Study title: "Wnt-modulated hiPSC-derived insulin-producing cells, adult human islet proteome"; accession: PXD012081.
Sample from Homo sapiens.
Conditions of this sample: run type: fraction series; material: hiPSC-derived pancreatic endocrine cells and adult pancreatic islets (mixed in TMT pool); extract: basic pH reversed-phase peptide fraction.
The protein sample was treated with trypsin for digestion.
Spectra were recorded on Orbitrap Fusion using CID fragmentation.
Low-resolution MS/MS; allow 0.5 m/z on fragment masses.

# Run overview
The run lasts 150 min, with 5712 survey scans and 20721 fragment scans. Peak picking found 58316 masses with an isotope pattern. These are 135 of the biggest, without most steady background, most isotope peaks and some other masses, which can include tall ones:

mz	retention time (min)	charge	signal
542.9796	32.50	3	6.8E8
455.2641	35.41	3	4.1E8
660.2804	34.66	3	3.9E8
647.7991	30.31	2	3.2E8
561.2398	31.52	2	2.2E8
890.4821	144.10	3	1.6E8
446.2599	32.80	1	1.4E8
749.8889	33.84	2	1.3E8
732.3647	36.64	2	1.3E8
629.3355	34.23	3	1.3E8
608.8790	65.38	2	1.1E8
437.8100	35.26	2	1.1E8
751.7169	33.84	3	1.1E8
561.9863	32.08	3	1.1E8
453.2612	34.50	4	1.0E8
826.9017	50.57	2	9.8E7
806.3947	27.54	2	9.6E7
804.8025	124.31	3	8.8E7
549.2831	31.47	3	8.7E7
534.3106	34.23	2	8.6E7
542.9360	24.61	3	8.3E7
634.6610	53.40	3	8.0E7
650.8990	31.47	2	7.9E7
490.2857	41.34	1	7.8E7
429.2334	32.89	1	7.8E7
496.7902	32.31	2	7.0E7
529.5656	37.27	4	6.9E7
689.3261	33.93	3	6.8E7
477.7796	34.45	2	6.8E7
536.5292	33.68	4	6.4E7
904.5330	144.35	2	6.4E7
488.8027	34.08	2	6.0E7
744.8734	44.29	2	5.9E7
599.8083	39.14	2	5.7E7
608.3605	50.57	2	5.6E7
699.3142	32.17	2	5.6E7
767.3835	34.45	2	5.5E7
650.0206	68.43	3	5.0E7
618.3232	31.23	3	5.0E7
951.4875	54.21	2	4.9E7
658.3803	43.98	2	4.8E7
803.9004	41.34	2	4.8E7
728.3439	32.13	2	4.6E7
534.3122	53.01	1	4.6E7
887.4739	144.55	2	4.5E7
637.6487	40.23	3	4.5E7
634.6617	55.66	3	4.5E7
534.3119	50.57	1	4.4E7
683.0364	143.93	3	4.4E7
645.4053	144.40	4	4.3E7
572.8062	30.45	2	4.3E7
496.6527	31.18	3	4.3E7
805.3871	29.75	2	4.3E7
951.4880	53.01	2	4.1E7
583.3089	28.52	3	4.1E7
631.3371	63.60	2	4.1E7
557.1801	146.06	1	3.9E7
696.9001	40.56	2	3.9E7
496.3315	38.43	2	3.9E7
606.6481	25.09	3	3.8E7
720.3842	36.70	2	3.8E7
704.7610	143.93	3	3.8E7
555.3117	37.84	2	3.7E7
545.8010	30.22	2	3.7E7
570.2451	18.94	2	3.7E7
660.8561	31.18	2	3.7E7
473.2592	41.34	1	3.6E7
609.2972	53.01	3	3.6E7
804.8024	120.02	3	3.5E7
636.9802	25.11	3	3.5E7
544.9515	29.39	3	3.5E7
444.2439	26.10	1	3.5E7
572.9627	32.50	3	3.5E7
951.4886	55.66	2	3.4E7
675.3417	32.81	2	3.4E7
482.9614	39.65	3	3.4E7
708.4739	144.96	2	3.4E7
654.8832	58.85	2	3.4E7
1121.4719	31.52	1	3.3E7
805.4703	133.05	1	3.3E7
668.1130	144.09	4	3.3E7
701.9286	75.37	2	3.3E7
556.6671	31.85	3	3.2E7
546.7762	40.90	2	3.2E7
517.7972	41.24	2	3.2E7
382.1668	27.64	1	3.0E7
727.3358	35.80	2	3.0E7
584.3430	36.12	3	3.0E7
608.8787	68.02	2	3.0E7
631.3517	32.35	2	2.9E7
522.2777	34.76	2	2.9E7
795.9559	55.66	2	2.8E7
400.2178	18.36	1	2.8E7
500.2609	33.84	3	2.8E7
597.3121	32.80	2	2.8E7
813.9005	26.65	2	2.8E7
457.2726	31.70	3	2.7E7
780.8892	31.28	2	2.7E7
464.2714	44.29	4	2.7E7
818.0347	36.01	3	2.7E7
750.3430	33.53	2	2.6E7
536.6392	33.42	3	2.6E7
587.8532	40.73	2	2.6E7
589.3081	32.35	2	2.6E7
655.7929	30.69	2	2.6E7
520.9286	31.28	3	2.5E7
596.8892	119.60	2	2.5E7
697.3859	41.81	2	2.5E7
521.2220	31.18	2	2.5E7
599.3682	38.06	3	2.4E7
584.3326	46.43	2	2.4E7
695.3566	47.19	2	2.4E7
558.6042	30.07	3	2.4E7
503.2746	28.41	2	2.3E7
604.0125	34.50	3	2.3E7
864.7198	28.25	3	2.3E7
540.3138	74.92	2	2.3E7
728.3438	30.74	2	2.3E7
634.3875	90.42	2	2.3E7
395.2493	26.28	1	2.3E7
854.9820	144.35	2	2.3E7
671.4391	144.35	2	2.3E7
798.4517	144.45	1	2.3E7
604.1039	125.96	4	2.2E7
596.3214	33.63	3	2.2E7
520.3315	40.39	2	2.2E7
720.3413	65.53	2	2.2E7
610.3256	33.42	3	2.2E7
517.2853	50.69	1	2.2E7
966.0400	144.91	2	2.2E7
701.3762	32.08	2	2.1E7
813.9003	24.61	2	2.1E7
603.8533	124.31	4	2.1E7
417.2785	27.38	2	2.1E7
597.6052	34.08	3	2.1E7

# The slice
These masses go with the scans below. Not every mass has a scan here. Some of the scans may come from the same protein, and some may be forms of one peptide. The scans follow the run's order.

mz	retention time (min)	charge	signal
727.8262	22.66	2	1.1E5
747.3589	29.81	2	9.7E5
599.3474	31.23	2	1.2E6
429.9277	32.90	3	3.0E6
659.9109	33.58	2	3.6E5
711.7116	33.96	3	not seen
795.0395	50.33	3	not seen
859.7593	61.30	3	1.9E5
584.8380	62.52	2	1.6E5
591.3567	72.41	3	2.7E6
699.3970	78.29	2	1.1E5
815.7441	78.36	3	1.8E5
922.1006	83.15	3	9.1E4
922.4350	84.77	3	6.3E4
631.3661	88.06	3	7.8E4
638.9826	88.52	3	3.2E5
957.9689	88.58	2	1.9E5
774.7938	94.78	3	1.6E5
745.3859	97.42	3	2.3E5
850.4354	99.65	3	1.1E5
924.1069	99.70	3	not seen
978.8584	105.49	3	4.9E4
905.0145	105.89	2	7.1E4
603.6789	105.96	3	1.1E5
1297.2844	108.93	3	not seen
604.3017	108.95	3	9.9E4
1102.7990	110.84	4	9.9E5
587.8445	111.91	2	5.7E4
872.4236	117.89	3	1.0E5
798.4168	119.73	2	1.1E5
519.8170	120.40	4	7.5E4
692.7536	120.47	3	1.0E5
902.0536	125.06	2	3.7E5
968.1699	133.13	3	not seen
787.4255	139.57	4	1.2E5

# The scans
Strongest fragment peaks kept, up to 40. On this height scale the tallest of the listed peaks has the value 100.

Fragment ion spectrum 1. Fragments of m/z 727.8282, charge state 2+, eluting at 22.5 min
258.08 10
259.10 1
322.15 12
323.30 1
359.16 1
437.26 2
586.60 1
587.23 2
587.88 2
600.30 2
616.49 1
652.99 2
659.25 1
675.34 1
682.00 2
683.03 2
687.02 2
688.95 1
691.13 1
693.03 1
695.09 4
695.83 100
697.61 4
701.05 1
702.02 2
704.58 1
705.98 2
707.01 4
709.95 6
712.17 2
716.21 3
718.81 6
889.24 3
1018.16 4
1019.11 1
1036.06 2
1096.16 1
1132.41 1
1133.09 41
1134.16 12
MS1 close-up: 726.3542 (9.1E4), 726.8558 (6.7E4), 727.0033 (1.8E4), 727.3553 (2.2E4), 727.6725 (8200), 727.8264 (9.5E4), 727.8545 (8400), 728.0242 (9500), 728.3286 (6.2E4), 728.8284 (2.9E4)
Explained peaks:
m/z 322.15: y2
m/z 695.09: y5
m/z 889.24: b6
m/z 1018.16: b7
m/z 1133.09: b8
m/z 718.81: parent-H2O^2+
m/z 1019.11: b7 M+1
m/z 1134.16: b8 M+1
Call: (tmt)-EGALC(cam)EEN(deam)M(ox)R [high, 98%]
From: Elongation factor 2 (EEF2, P13639)

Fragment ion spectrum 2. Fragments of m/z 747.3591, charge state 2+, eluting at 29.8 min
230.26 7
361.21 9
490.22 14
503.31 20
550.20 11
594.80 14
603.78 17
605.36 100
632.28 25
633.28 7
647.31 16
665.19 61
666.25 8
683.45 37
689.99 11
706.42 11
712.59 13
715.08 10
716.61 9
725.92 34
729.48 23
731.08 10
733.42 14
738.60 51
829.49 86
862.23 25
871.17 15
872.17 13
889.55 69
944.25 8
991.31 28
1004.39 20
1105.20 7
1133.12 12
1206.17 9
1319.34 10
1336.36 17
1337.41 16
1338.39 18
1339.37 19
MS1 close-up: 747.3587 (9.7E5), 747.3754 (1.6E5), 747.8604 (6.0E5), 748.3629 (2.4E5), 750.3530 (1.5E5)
Explained peaks:
m/z 503.31: y4
m/z 632.28: y5
m/z 889.55: y7
m/z 1004.39: y8
m/z 361.21: b1
m/z 490.22: b2
m/z 605.36: b3
m/z 733.42: b4
m/z 862.23: b5
m/z 991.31: b6
m/z 1105.20: b7
m/z 1319.34: b9
m/z 738.60: parent-H2O^2+
m/z 633.28: y5 M+1
Call: (tmt)-MEDQEENTLR [high, 99%]
From: ATPase family AAA domain-containing protein 2B (ATAD2B, Q9ULI0)

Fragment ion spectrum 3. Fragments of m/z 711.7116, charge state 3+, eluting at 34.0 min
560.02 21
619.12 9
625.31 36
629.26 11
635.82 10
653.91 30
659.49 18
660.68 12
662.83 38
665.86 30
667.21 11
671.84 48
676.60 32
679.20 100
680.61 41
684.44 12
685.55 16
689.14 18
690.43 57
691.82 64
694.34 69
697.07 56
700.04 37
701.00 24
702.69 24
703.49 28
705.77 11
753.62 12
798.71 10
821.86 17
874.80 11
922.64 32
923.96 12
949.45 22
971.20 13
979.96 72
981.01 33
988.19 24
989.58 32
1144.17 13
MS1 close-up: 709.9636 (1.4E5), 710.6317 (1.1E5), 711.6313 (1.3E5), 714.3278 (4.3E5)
Explained peaks:
m/z 560.02: y8^2+
m/z 689.14: y10^2+
m/z 753.62: y11^2+
m/z 874.80: y13^2+
m/z 679.20: b10^2+
m/z 922.64: b12^2+
m/z 979.96: b13^2+
m/z 653.91: b13^3+
m/z 971.20: b13-H2O^2+
m/z 705.77: parent-H2O^3+
Call: (tmt)-RLEEEEAAAEK(tmt)EDR [fairly high, 95%]
From: 28S rRNA (uridine-N(3))-methyltransferase (SPOUT1, Q5T280)

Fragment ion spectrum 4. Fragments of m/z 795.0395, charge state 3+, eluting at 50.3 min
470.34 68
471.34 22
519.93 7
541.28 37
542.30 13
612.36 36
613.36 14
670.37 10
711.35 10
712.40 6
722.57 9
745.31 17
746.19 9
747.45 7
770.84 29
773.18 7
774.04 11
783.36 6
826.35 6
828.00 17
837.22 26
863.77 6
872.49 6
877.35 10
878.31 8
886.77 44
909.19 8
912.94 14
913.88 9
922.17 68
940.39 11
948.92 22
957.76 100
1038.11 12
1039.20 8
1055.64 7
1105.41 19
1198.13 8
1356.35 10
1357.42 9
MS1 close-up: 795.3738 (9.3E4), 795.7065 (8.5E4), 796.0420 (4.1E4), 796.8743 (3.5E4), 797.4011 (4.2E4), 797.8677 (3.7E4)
Explained peaks:
m/z 470.34: y4
m/z 541.28: y5
m/z 612.36: y6
m/z 711.35: y7
m/z 826.35: y8
m/z 940.39: y9
m/z 948.92: y18^2+
m/z 909.19: b6
m/z 1038.11: b7
m/z 1356.35: b10
m/z 722.57: b11^2+
m/z 837.22: b13^2+
m/z 886.77: b14^2+
m/z 922.17: b15^2+
m/z 957.76: b16^2+
m/z 1055.64: b18^2+
m/z 1105.41: b19^2+
m/z 828.00: b13-H2O^2+
m/z 912.94: b15-H2O^2+
m/z 877.35: b14-H2O^2+ or y16^2+
m/z 471.34: y4 M+1
m/z 542.30: y5 M+1
m/z 613.36: y6 M+1
m/z 1039.20: b7 M+1
m/z 1357.42: b10 M+1
Call: (tmt)-EQSGDYEC(cam)SASNDVAAPVVR [high, 99%]
From: Neurotrimin (NTM, Q9P121)

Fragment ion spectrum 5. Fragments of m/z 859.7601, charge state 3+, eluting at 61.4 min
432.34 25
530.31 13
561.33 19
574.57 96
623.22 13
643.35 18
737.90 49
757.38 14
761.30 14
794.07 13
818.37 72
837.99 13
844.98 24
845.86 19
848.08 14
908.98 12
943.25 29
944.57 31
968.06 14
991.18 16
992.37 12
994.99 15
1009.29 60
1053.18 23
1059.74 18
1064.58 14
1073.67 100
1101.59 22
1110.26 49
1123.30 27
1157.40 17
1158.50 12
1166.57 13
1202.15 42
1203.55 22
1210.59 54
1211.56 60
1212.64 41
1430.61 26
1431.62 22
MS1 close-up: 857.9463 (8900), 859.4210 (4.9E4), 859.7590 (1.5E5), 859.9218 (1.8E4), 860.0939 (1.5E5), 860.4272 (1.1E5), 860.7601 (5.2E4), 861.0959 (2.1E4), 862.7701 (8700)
Explained peaks:
m/z 432.34: y4
m/z 561.33: y5
m/z 761.30: y7
m/z 574.57: y10^2+
m/z 818.37: y15^2+
m/z 968.06: y18^2+
m/z 1053.18: y20^2+
m/z 1110.26: y21^2+
m/z 530.31: b3
m/z 643.35: b4
m/z 757.38: b5
m/z 943.25: b7
m/z 1430.61: b12
m/z 794.07: b13^2+
m/z 908.98: b15^2+
m/z 944.57: b16^2+
m/z 1009.29: b17^2+
m/z 1073.67: b18^2+
m/z 1123.30: b19^2+
m/z 1166.57: b20^2+
m/z 1202.15: b21^2+
m/z 1064.58: b18-H2O^2+
m/z 1157.40: b9 or b20-H2O^2+
m/z 1431.62: b12 M+1
Call: (tmt)-ENGINGELTSADRETAEEVSAR [high, 99%]
From: Microtubule-associated protein 2 (MAP2, P11137)

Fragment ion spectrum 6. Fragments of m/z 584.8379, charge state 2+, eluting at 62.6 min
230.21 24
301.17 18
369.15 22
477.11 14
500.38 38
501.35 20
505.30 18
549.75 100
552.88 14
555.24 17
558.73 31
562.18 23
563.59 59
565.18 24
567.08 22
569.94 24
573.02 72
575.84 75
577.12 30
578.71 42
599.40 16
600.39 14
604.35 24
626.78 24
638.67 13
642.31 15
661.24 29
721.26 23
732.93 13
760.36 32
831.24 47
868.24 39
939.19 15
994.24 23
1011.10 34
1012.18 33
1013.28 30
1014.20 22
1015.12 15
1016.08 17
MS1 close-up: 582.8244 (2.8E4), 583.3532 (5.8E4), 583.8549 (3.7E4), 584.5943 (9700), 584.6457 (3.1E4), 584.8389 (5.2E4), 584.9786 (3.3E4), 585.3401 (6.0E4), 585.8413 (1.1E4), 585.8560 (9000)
Explained peaks:
m/z 565.18: y5
m/z 721.26: y7
m/z 868.24: y8
m/z 301.17: b1
m/z 505.30: b3
m/z 604.35: b4
m/z 661.24: b5
m/z 760.36: b6
m/z 831.24: b7
m/z 994.24: b8
m/z 477.11: a3
m/z 575.84: parent-H2O^2+
Call: (tmt)-AFGVGVAYR [high, 99%]
From: Fibronectin type III and SPRY domain-containing protein 1 (FSD1, Q9BTV5)

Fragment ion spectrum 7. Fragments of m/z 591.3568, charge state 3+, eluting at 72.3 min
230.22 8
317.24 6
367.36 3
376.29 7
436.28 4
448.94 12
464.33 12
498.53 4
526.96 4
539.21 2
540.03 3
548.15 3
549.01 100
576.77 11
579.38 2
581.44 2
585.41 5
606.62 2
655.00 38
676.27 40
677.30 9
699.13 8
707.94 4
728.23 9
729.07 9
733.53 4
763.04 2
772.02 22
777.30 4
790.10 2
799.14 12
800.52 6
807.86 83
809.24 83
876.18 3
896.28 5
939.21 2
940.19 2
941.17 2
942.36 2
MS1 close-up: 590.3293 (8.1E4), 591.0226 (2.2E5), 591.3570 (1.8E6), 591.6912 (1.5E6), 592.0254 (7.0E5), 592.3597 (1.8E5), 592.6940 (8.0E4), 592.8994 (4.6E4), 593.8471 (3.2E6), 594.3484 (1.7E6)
Explained peaks:
m/z 376.29: y1
m/z 733.53: y2
m/z 367.36: y2^2+
m/z 448.94: y3^2+
m/z 498.53: y4^2+
m/z 549.01: y5^2+
m/z 655.00: y7^2+
m/z 728.23: y8^2+
m/z 317.24: b1
m/z 464.33: b2
m/z 676.27: b4
m/z 777.30: b5
m/z 699.13: b8^2+
m/z 436.28: a2
m/z 585.41: parent-H2O^3+
m/z 677.30: b4 M+1
Call: (tmt)-SFPDTVYK(tmt)K(tmt) [high, 99%]
From: Dihydropyrimidinase-related protein 5 (DPYSL5, Q9BPU6)

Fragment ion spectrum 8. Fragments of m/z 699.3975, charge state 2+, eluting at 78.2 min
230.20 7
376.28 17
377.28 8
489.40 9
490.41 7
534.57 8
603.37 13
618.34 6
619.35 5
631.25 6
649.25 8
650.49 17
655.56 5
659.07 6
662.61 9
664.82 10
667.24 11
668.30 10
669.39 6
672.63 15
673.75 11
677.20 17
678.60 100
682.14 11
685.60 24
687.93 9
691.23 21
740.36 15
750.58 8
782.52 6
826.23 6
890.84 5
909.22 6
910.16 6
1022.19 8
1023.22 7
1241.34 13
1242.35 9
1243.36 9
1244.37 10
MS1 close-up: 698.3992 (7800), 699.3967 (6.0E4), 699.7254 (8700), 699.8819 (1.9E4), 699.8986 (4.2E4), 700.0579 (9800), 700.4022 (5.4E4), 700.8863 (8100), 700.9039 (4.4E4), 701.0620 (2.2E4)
Explained peaks:
m/z 376.28: y1
m/z 649.25: y4
m/z 618.34: b3
m/z 631.25: y4-H2O
m/z 691.23: parent-NH3^2+
Call: (tmt)-FIQMGSEK(tmt) [fairly high, 90%]
From: Pantothenate kinase 1 (PANK1, Q8TE04)

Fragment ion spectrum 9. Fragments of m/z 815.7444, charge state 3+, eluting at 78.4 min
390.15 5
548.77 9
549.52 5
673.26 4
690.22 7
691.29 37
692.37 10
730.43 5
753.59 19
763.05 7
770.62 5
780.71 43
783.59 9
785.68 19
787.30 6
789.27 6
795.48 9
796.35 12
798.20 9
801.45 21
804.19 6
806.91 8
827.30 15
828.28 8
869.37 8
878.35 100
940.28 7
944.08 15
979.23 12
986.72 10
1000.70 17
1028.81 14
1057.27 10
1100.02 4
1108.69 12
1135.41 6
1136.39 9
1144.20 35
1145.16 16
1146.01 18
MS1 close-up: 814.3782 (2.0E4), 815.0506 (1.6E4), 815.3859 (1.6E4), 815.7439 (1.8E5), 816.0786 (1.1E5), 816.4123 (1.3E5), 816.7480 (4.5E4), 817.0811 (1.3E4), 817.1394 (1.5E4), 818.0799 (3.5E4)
Explained peaks:
m/z 730.43: y8
m/z 827.30: y9
m/z 548.77: y11^2+
m/z 690.22: y14^2+
m/z 770.62: y15^2+
m/z 878.35: y17^2+
m/z 979.23: y19^2+
m/z 1028.81: y20^2+
m/z 390.15: b1
m/z 691.29: b4
m/z 753.59: b11^2+
m/z 944.08: b16^2+
m/z 1000.70: b17^2+
m/z 1057.27: b18^2+
m/z 1136.39: b20^2+
m/z 692.37: b4 M+1
m/z 828.28: y9 M+1
Call: (tmt)-C(cam)VSDSQC(cam)GPERLPGGGILTGR [high, 99%]
From: P2X purinoceptor 3 (P2RX3, P56373)

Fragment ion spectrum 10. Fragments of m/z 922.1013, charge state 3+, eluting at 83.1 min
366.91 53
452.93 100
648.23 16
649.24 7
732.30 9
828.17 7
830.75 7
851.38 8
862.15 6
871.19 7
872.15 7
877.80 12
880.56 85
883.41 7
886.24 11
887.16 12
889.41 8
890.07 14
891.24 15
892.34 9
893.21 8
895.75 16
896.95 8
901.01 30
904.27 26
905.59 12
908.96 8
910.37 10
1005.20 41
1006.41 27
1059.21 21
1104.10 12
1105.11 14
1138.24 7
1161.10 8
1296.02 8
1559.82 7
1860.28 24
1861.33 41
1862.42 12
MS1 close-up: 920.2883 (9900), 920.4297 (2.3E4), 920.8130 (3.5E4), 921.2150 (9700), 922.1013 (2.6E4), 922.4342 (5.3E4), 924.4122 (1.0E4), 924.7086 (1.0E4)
Explained peaks:
m/z 732.30: y7
m/z 366.91: y7^2+
m/z 904.27: y9
m/z 452.93: y9^2+
m/z 830.75: y16^2+
m/z 880.56: y17^2+
m/z 1059.21: y20^2+
m/z 648.23: b4
m/z 890.07: b6
m/z 1005.20: b7
m/z 1559.82: b13
m/z 1161.10: b21^2+
m/z 1296.02: b23^2+
m/z 886.24: y9-H2O
m/z 887.16: y9-NH3
m/z 871.19: y17-H2O^2+
m/z 872.15: b6-H2O
m/z 862.15: a6
m/z 649.24: b4 M+1
Call: (tmt)-SESDLEDVGPTAEWN(deam)GDGSGSLRR [fairly high, 90%]
From: Kinesin light chain 2 (KLC2, Q9H0B6)

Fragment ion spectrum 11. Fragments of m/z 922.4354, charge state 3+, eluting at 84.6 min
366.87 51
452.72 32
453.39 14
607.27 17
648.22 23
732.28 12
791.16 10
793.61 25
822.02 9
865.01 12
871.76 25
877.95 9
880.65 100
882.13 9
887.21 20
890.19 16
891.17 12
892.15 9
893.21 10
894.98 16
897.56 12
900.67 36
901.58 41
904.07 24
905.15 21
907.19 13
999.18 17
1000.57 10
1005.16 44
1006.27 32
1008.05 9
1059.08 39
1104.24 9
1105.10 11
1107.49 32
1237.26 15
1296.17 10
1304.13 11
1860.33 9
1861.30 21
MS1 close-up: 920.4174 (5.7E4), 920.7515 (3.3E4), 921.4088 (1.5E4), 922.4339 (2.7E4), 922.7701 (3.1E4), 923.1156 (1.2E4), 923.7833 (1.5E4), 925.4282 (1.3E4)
Explained peaks:
m/z 732.28: y7
m/z 366.87: y7^2+
m/z 904.07: y9
m/z 452.72: y9^2+
m/z 880.65: y17^2+
m/z 1059.08: y20^2+
m/z 648.22: b4
m/z 890.19: b6
m/z 1005.16: b7
m/z 1104.24: b8
m/z 887.21: y9-NH3
m/z 1107.49: y21-H2O^2+
m/z 1008.05: b17-H2O^2+
m/z 793.61: y15-H2O^2+ or y15-NH3^2+
m/z 871.76: y17-NH3^2+ or y17-H2O^2+
m/z 891.17: b6 M+1
m/z 1006.27: b7 M+1
Call: (tmt)-SESDLEDVGPTAEWN(deam)GDGSGSLRR selected as M+1 [very low, 30%]
From: Kinesin light chain 2 (KLC2, Q9H0B6), if the peptide is right

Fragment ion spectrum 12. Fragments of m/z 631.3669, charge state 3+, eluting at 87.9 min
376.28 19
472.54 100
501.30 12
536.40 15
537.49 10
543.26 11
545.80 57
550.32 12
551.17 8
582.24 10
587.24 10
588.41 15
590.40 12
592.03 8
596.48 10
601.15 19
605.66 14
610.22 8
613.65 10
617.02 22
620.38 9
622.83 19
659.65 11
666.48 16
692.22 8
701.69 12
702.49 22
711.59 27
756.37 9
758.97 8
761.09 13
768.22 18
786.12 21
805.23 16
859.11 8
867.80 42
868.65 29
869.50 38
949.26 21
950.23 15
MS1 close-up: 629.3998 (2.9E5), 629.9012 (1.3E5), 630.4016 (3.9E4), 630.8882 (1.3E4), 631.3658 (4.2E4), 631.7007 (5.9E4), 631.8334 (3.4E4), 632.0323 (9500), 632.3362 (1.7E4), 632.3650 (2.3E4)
Explained peaks:
m/z 692.22: y6
m/z 711.59: y11^2+
m/z 768.22: y12^2+
m/z 472.54: b4^2+
m/z 550.32: b6^2+
m/z 601.15: b7^2+
m/z 666.48: b8^2+
m/z 786.12: b11^2+
m/z 543.26: y5-H2O
m/z 758.97: y12-H2O^2+
m/z 592.03: b7-H2O^2+
Call: (tmt)-QIK(tmt)DGVTMAPAFR [high, 99%]
From: Fibronectin type III and SPRY domain-containing protein 1 (FSD1, Q9BTV5)

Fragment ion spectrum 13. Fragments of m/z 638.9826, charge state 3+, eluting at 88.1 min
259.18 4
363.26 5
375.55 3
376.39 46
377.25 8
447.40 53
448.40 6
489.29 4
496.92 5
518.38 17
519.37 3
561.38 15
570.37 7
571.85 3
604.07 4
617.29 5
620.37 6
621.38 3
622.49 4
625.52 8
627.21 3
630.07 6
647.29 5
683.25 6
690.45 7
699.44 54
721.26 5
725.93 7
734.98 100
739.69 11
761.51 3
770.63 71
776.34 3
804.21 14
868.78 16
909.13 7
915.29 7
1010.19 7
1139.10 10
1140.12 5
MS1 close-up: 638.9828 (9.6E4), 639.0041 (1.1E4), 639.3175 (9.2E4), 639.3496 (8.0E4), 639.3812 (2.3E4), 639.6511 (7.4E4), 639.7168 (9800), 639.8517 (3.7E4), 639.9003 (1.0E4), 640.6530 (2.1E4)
Explained peaks:
m/z 376.39: y1
m/z 447.40: y2
m/z 518.38: y3
m/z 647.29: y4
m/z 776.34: y5
m/z 620.37: b3
m/z 570.37: b7^2+
m/z 699.44: b9^2+
m/z 734.98: b10^2+
m/z 770.63: b11^2+
m/z 496.92: b6-H2O^2+
m/z 561.38: b7-H2O^2+
m/z 690.45: b9-H2O^2+
m/z 725.93: b10-H2O^2+
m/z 761.51: b11-H2O^2+
m/z 377.25: y1 M+1
m/z 448.40: y2 M+1
m/z 519.37: y3 M+1
Call: (tmt)-WGFC(cam)ETEEEAAK(tmt) [high, 99%]
From: Protein sel-1 homolog 1 (SEL1L, Q9UBV2)

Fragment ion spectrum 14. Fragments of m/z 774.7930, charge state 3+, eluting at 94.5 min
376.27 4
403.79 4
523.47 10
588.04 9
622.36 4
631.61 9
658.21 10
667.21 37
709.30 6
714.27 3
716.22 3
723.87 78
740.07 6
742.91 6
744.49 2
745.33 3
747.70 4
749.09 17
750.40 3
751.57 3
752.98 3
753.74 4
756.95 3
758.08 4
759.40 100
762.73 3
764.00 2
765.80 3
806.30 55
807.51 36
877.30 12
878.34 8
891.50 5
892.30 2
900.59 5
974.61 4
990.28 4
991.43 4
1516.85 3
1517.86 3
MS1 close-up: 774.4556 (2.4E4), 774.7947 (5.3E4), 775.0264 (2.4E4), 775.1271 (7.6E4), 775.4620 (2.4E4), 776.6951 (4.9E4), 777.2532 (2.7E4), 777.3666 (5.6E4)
Explained peaks:
m/z 376.27: y1
m/z 622.36: y3
m/z 709.30: y4
m/z 806.30: y5
m/z 403.79: y5^2+
m/z 877.30: y6
m/z 588.04: b8^2+
m/z 631.61: b9^2+
m/z 667.21: b10^2+
m/z 723.87: b11^2+
m/z 1516.85: b12
m/z 759.40: b12^2+
m/z 900.59: b15^2+
m/z 714.27: b11-H2O^2+
m/z 891.50: b15-H2O^2+
m/z 523.47: b7^2+ or y2
m/z 658.21: b10-NH3^2+ or b10-H2O^2+
m/z 878.34: y6 M+1
m/z 1517.86: b12 M+1
Call: (tmt)-K(tmt)TTAAGGESALAPSVFK(tmt) [high, 99%]
From: Microtubule-associated protein 2 (MAP2, P11137)

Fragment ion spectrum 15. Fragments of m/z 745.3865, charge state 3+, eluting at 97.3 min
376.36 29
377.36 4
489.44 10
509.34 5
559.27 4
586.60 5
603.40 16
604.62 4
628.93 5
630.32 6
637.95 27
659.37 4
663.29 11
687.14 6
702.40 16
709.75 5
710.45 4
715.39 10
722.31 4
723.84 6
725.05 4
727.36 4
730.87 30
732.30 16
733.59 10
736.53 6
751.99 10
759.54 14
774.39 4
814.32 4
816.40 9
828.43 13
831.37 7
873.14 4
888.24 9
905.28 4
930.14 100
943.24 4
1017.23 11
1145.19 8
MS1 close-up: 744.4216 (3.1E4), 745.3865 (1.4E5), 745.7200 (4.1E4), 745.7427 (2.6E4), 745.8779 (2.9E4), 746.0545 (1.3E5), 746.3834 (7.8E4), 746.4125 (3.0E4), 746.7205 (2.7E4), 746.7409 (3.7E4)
Explained peaks:
m/z 376.36: y1
m/z 489.44: y2
m/z 603.40: y3
m/z 732.30: y4
m/z 831.37: y5
m/z 559.27: b3
m/z 630.32: b4
m/z 759.54: b5
m/z 888.24: b6
m/z 1017.23: b7
m/z 509.34: b7^2+
m/z 637.95: b9^2+
m/z 702.40: b10^2+
m/z 751.99: b11^2+
m/z 816.40: b12^2+
m/z 930.14: b14^2+
m/z 715.39: y4-NH3
m/z 814.32: y5-NH3
m/z 628.93: b9-H2O^2+
m/z 377.36: y1 M+1
Call: (tmt)-DITAEEEQEEVENLK(tmt) [high, 99%]
From: Pantothenate kinase 1 (PANK1, Q8TE04)

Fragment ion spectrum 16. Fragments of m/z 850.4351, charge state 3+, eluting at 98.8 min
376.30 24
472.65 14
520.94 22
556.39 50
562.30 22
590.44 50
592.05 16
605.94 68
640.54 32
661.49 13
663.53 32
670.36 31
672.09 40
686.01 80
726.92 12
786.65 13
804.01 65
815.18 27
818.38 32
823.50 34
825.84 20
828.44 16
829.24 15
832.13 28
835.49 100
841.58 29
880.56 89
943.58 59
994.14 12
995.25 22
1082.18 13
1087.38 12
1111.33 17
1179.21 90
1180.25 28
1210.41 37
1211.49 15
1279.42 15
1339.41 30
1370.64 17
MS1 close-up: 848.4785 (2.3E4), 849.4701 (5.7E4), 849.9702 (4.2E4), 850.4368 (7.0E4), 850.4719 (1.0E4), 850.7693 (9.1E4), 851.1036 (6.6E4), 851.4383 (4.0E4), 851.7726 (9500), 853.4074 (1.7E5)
Explained peaks:
m/z 376.30: y1
m/z 562.30: y2
m/z 663.53: y3
m/z 823.50: y4
m/z 880.56: y5
m/z 590.44: y8^2+
m/z 1339.41: y9
m/z 670.36: y9^2+
m/z 804.01: y12^2+
m/z 943.58: b6
m/z 472.65: b6^2+
m/z 520.94: b7^2+
m/z 556.39: b8^2+
m/z 605.94: b9^2+
m/z 1370.64: b10
m/z 686.01: b10^2+
m/z 835.49: b13^2+
m/z 1087.38: b17^2+
m/z 661.49: y9-H2O^2+
Call: (tmt)-REVESLPAVC(cam)PSDGC(cam)TWK(tmt) [high, 99%]
From: TNF receptor-associated factor 2 (TRAF2, Q12933)

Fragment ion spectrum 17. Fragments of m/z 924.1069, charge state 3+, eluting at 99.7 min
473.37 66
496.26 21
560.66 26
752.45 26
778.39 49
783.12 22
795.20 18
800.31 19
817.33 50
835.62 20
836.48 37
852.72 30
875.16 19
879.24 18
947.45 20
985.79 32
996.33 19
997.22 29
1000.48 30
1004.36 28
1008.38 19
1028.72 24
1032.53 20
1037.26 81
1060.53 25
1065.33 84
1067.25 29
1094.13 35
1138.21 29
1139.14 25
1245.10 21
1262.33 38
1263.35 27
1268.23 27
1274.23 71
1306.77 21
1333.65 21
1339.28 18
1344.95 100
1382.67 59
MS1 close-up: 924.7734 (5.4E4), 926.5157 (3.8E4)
Explained peaks:
m/z 879.24: y7
m/z 1067.25: y9
m/z 783.12: y14^2+
m/z 997.22: y18^2+
m/z 496.26: b2
m/z 778.39: b5
m/z 875.16: b6
m/z 1004.36: b7
m/z 752.45: b12^2+
m/z 852.72: b14^2+
m/z 1060.53: b18^2+
m/z 817.33: b13^2+ or y15-H2O^2+
m/z 1138.21: y10 or y21^2+
Call: (tmt)-EHPGQPEDSPEAEASTLDVFTER [high, 99%]
From: Phosphofurin acidic cluster sorting protein 2 (PACS2, Q86VP3)

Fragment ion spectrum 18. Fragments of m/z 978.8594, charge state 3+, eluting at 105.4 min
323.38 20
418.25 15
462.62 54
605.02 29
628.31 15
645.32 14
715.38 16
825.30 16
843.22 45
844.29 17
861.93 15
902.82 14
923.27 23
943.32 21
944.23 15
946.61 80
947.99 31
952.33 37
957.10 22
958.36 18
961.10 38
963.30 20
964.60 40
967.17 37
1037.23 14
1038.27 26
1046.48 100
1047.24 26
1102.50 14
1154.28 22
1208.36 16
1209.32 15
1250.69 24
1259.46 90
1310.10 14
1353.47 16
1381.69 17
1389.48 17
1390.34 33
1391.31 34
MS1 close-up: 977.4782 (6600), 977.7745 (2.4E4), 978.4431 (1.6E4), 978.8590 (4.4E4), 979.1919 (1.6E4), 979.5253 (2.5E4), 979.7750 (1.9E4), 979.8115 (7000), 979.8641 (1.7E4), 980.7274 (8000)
Explained peaks:
m/z 645.32: y3
m/z 323.38: y3^2+
m/z 923.27: y5
m/z 1038.27: y6
m/z 1208.36: y8
m/z 605.02: y8^2+
m/z 861.93: y13^2+
m/z 1046.48: y17^2+
m/z 1154.28: y19^2+
m/z 1259.46: y21^2+
m/z 1310.10: y22^2+
m/z 418.25: b2
m/z 715.38: b5
m/z 843.22: b6
m/z 825.30: b6-H2O
m/z 628.31: b4 or y3-NH3
m/z 844.29: b6 M+1
m/z 1209.32: y8 M+1
Call: (tmt)-STPLSQPSANGVQTEGLDYDRLK(tmt) [fairly high, 90%]
From: Protein enabled homolog (ENAH, Q8N8S7)

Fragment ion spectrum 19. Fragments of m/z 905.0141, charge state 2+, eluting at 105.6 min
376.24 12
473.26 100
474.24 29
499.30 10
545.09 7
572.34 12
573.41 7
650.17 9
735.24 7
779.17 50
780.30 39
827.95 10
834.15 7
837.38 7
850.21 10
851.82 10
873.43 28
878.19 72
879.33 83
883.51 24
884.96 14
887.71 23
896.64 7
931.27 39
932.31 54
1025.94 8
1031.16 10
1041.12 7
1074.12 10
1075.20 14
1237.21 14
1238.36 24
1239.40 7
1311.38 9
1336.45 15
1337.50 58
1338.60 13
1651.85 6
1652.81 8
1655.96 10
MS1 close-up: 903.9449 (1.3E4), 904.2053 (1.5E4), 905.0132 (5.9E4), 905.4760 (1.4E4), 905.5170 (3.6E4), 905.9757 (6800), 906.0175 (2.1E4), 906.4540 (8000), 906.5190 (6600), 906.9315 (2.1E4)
Explained peaks:
m/z 376.24: y1
m/z 473.26: y2
m/z 572.34: y3
m/z 735.24: y4
m/z 834.15: y5
m/z 931.27: y6
m/z 650.17: b3
m/z 779.17: b4
m/z 878.19: b5
m/z 1074.12: b7
m/z 1237.21: b8
m/z 1336.45: b9
m/z 850.21: a5
m/z 896.64: parent-NH3^2+
m/z 474.24: y2 M+1
Call: (tmt)-YQEEVPVYVPK(tmt) [high, 99%]
From: Centromere/kinetochore protein zw10 homolog (ZW10, O43264)

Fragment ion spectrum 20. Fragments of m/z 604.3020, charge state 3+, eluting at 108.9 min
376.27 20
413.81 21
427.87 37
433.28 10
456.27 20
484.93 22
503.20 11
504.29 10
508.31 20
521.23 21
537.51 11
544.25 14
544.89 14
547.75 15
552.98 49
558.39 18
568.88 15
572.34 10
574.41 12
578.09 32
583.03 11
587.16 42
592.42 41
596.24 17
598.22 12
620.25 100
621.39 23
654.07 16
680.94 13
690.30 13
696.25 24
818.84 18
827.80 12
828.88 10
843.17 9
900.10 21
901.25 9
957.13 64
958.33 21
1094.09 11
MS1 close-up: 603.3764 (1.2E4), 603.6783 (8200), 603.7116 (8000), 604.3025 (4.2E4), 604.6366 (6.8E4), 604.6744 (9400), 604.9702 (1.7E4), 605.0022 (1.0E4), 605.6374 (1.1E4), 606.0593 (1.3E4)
Explained peaks:
m/z 508.31: y4
m/z 696.25: y6
m/z 843.17: y7
m/z 957.13: y9
m/z 547.75: y10^2+
m/z 596.24: y11^2+
m/z 521.23: b3
m/z 620.25: b4
m/z 427.87: b6^2+
m/z 456.27: b7^2+
m/z 484.93: b8^2+
m/z 558.39: b9^2+
m/z 587.16: b10^2+
m/z 680.94: b12^2+
m/z 818.84: b14^2+
m/z 503.20: b3-H2O
m/z 598.22: parent-H2O^3+
m/z 621.39: b4 M+1
m/z 958.33: y9 M+1
Call: (tmt)-FGSVPHGGFGMGFER [high, 99%]
From: Asparaginyl-tRNA synthetase (NARS2, Q96I59)

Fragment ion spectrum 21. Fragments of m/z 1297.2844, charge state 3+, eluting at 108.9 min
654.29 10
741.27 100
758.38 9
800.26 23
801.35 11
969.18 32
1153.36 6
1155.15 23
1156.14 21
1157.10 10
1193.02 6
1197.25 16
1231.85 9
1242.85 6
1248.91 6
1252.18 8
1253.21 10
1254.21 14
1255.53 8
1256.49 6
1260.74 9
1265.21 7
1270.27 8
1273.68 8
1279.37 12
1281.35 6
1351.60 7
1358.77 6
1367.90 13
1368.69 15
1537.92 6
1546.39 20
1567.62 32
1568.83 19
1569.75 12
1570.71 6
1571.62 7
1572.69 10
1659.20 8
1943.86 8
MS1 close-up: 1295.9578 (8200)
Explained peaks:
m/z 800.26: y7
m/z 1567.62: y14
m/z 758.38: b5
m/z 1351.60: b11
m/z 1571.62: b13
m/z 1943.86: b17
m/z 1367.90: b24^2+
m/z 1260.74: y23-H2O^2+
m/z 654.29: b4-NH3
m/z 741.27: b5-NH3
m/z 1358.77: b24-H2O^2+
m/z 801.35: y7 M+1
Call: (tmt)-ESQPSPPAQEAGYSTLAQSYPSDLPEEPSSPQER selected as M+1 [low, 60%]
From: Microtubule-associated protein 2 (MAP2, P11137), if the peptide is right

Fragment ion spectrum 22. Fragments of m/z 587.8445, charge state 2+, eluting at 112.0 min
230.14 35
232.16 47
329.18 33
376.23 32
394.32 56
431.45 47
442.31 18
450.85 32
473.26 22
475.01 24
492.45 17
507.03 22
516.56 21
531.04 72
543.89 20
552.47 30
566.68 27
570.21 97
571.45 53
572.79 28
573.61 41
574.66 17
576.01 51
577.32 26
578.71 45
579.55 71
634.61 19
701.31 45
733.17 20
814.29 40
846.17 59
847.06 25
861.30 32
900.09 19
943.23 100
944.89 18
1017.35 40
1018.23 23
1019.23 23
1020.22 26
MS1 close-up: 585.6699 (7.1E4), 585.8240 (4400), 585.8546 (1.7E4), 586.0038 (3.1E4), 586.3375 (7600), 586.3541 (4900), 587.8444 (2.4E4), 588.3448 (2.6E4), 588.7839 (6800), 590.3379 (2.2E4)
Explained peaks:
m/z 232.16: y2
m/z 733.17: y6
m/z 846.17: y7
m/z 329.18: b1
m/z 442.31: b2
m/z 570.21: b3
m/z 701.31: b4
m/z 814.29: b5
m/z 943.23: b6
m/z 578.71: parent-H2O^2+
m/z 847.06: y7 M+1
Call: (tmt)-VLQMLEGR [high, 99%]
From: LisH domain-containing protein ARMC9 (ARMC9, Q7Z3E5)

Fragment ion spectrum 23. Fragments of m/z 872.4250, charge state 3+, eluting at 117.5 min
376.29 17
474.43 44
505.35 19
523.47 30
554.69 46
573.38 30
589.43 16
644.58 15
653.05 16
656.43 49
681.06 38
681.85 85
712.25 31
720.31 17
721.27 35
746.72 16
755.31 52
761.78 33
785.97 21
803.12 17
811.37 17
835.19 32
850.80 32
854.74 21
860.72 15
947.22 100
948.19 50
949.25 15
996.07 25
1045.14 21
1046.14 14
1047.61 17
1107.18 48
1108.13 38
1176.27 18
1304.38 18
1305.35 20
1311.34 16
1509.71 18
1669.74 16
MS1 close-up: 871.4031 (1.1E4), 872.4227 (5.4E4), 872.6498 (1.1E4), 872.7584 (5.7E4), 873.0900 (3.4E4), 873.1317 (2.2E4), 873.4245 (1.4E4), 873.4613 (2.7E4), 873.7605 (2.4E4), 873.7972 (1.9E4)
Explained peaks:
m/z 376.29: y1
m/z 505.35: y2
m/z 721.27: y4
m/z 947.22: y6
m/z 1107.18: y7
m/z 554.69: y7^2+
m/z 1311.34: y9
m/z 656.43: y9^2+
m/z 720.31: y10^2+
m/z 785.97: y11^2+
m/z 573.38: b3
m/z 803.12: b5
m/z 523.47: b7^2+
m/z 1176.27: b8
m/z 1304.38: b9
m/z 653.05: b9^2+
m/z 681.06: b10^2+
m/z 755.31: b11^2+
m/z 835.19: b12^2+
m/z 474.43: y6^2+ or b2
m/z 948.19: y6 M+1
m/z 1108.13: y7 M+1
Call: (tmt)-MIVTENQMQGFC(cam)PESEEK(tmt) [high, 99%]
From: P2X purinoceptor 3 (P2RX3, P56373)

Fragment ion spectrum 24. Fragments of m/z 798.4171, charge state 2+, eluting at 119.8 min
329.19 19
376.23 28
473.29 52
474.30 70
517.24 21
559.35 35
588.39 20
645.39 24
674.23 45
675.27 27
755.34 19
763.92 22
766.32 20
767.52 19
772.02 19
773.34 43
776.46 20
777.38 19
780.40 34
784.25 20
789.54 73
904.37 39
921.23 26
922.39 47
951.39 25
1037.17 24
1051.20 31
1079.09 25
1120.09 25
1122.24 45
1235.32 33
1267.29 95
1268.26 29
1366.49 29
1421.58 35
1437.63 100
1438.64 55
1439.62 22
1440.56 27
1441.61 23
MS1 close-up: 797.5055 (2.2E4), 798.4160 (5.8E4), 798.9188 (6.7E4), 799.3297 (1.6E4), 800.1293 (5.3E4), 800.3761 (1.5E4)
Explained peaks:
m/z 474.30: y4
m/z 951.39: y8
m/z 1079.09: y9
m/z 1267.29: y11
m/z 329.19: b1
m/z 517.24: b3
m/z 645.39: b4
m/z 773.34: b5
m/z 904.37: b6
m/z 1051.20: b7
m/z 1122.24: b8
m/z 1235.32: b9
m/z 1421.58: b11
m/z 755.34: b5-H2O
m/z 789.54: parent-H2O^2+
m/z 1268.26: y11 M+1
Call: (tmt)-VGMQQMFALGER [high, 99%]
From: Lysophosphatidic acid phosphatase type 6 (ACP6, Q9NPH0)

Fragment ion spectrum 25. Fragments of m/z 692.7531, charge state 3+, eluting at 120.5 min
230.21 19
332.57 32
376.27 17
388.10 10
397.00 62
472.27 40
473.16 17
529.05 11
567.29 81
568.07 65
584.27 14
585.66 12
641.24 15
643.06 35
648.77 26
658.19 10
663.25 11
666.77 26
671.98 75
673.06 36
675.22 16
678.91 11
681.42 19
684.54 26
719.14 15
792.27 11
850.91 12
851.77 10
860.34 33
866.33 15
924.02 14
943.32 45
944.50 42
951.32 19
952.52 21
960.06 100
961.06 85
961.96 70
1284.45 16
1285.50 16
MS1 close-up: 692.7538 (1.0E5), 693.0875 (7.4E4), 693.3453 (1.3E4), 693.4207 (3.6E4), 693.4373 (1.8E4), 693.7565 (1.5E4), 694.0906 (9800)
Explained peaks:
m/z 376.27: y1
m/z 663.25: y3
m/z 332.57: y3^2+
m/z 792.27: y4
m/z 397.00: y4^2+
m/z 567.29: y7^2+
m/z 472.27: b4^2+
m/z 529.05: b5^2+
m/z 585.66: b6^2+
m/z 643.06: b7^2+
m/z 850.91: b10^2+
Call: (tmt)-LK(tmt)QDILDEMRK(tmt) [high, 99%]
From: Protein enabled homolog (ENAH, Q8N8S7)

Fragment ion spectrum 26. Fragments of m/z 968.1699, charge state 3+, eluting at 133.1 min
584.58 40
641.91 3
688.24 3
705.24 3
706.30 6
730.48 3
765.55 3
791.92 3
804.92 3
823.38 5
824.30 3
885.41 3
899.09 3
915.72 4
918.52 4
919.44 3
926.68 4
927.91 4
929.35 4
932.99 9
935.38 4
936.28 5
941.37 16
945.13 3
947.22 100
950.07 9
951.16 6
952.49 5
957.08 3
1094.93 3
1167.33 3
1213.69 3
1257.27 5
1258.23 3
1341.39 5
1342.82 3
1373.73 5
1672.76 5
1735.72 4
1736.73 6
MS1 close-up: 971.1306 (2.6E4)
Explained peaks: none
Call: unknown

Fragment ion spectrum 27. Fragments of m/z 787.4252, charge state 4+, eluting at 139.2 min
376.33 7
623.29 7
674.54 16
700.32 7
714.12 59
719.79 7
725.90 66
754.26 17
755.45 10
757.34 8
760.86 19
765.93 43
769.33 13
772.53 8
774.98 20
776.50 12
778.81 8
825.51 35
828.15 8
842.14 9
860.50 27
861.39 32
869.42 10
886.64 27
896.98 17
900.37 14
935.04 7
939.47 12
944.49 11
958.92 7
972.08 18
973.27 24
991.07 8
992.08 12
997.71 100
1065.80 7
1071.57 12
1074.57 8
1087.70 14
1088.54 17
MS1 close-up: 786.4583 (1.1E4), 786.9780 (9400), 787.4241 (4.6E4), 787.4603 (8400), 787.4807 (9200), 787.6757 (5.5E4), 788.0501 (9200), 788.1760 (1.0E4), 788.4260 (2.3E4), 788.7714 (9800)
Explained peaks:
m/z 886.64: y6
m/z 674.54: y11^2+
m/z 861.39: y14^2+
m/z 1088.54: y16^2+
m/z 725.90: y16^3+
m/z 774.98: y17^3+
m/z 842.14: y19^3+
m/z 623.29: b3
m/z 754.26: b4
m/z 825.51: b5
m/z 714.12: b8^2+
m/z 900.37: b11^2+
m/z 1074.57: b15^2+
m/z 869.42: y6-NH3
m/z 935.04: b12-H2O^2+
m/z 944.49: b12^2+ or a6
m/z 755.45: b4 M+1
Call: (tmt)-TEYMAFPK(tmt)PFESSSSIGAEK(tmt)PR [high, 99%]
From: Pericentriolar material 1 protein (PCM1, Q15154)

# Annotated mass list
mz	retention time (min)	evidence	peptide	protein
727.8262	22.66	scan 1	(tmt)-EGALC(cam)EEN(deam)M(ox)R	EEF2
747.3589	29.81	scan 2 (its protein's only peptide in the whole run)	(tmt)-MEDQEENTLR	ATAD2B (rests on one peptide)
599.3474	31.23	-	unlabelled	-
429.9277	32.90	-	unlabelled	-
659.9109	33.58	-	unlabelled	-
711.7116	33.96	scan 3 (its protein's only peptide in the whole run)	(tmt)-RLEEEEAAAEK(tmt)EDR	SPOUT1 (rests on one peptide)
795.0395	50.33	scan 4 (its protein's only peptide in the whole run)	(tmt)-EQSGDYEC(cam)SASNDVAAPVVR	NTM (rests on one peptide)
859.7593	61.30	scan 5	(tmt)-ENGINGELTSADRETAEEVSAR	MAP2
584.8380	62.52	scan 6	(tmt)-AFGVGVAYR	FSD1
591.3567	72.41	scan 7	(tmt)-SFPDTVYK(tmt)K(tmt)	DPYSL5
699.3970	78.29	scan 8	(tmt)-FIQMGSEK(tmt)	PANK1
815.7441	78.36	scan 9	(tmt)-C(cam)VSDSQC(cam)GPERLPGGGILTGR	P2RX3
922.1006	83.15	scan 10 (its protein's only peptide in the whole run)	(tmt)-SESDLEDVGPTAEWN(deam)GDGSGSLRR	KLC2 (rests on one peptide)
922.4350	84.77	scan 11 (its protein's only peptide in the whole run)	(tmt)-SESDLEDVGPTAEWN(deam)GDGSGSLRR selected as M+1 (only a guess)	KLC2, if the peptide is right (rests on one peptide)
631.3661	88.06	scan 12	(tmt)-QIK(tmt)DGVTMAPAFR	FSD1
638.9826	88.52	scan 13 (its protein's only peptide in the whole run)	(tmt)-WGFC(cam)ETEEEAAK(tmt)	SEL1L (rests on one peptide)
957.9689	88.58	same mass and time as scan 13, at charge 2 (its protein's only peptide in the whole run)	(tmt)-WGFC(cam)ETEEEAAK(tmt)	SEL1L (rests on one peptide)
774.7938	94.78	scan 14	(tmt)-K(tmt)TTAAGGESALAPSVFK(tmt)	MAP2
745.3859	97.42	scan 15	(tmt)-DITAEEEQEEVENLK(tmt)	PANK1
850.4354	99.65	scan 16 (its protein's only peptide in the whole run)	(tmt)-REVESLPAVC(cam)PSDGC(cam)TWK(tmt)	TRAF2 (rests on one peptide)
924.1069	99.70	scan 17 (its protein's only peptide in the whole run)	(tmt)-EHPGQPEDSPEAEASTLDVFTER	PACS2 (rests on one peptide)
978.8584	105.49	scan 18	(tmt)-STPLSQPSANGVQTEGLDYDRLK(tmt)	ENAH
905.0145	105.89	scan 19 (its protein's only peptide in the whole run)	(tmt)-YQEEVPVYVPK(tmt)	ZW10 (rests on one peptide)
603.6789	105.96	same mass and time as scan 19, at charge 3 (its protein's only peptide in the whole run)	(tmt)-YQEEVPVYVPK(tmt)	ZW10 (rests on one peptide)
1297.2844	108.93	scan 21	(tmt)-ESQPSPPAQEAGYSTLAQSYPSDLPEEPSSPQER selected as M+1 (uncertain)	MAP2, if the peptide is right
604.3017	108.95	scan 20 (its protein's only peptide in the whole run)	(tmt)-FGSVPHGGFGMGFER	NARS2 (rests on one peptide)
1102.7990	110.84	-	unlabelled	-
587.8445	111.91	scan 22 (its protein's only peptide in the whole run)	(tmt)-VLQMLEGR	ARMC9 (rests on one peptide)
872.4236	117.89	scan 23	(tmt)-MIVTENQMQGFC(cam)PESEEK(tmt)	P2RX3
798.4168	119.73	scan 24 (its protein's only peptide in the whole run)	(tmt)-VGMQQMFALGER	ACP6 (rests on one peptide)
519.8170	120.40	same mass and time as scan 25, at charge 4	(tmt)-LK(tmt)QDILDEMRK(tmt)	ENAH
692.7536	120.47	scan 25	(tmt)-LK(tmt)QDILDEMRK(tmt)	ENAH
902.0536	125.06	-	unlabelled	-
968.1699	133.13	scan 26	unlabelled	-
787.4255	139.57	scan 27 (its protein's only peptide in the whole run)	(tmt)-TEYMAFPK(tmt)PFESSSSIGAEK(tmt)PR	PCM1 (rests on one peptide)

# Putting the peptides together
- Scans 5 and 14: 2 peptides of Microtubule-associated protein 2 (MAP2, P11137). These scans cover residues 72-93 and 1505-1521 of its 1827 residues. Scan 21 may belong here too.
- Scans 6 and 12: 2 peptides of Fibronectin type III and SPRY domain-containing protein 1 (FSD1, Q9BTV5). These scans cover residues 119-131 and 368-376 of its 496 residues.
- Scans 8 and 15: 2 peptides of Pantothenate kinase 1 (PANK1, Q8TE04). These scans cover residues 257-271 and 320-327 of its 598 residues.
- Scans 9 and 23: 2 peptides of P2X purinoceptor 3 (P2RX3, P56373). These scans cover residues 96-113 and 116-136 of its 397 residues.
- Scans 18 and 25: 2 peptides of Protein enabled homolog (ENAH, Q8N8S7). These scans cover residues 537-568 of its 591 residues.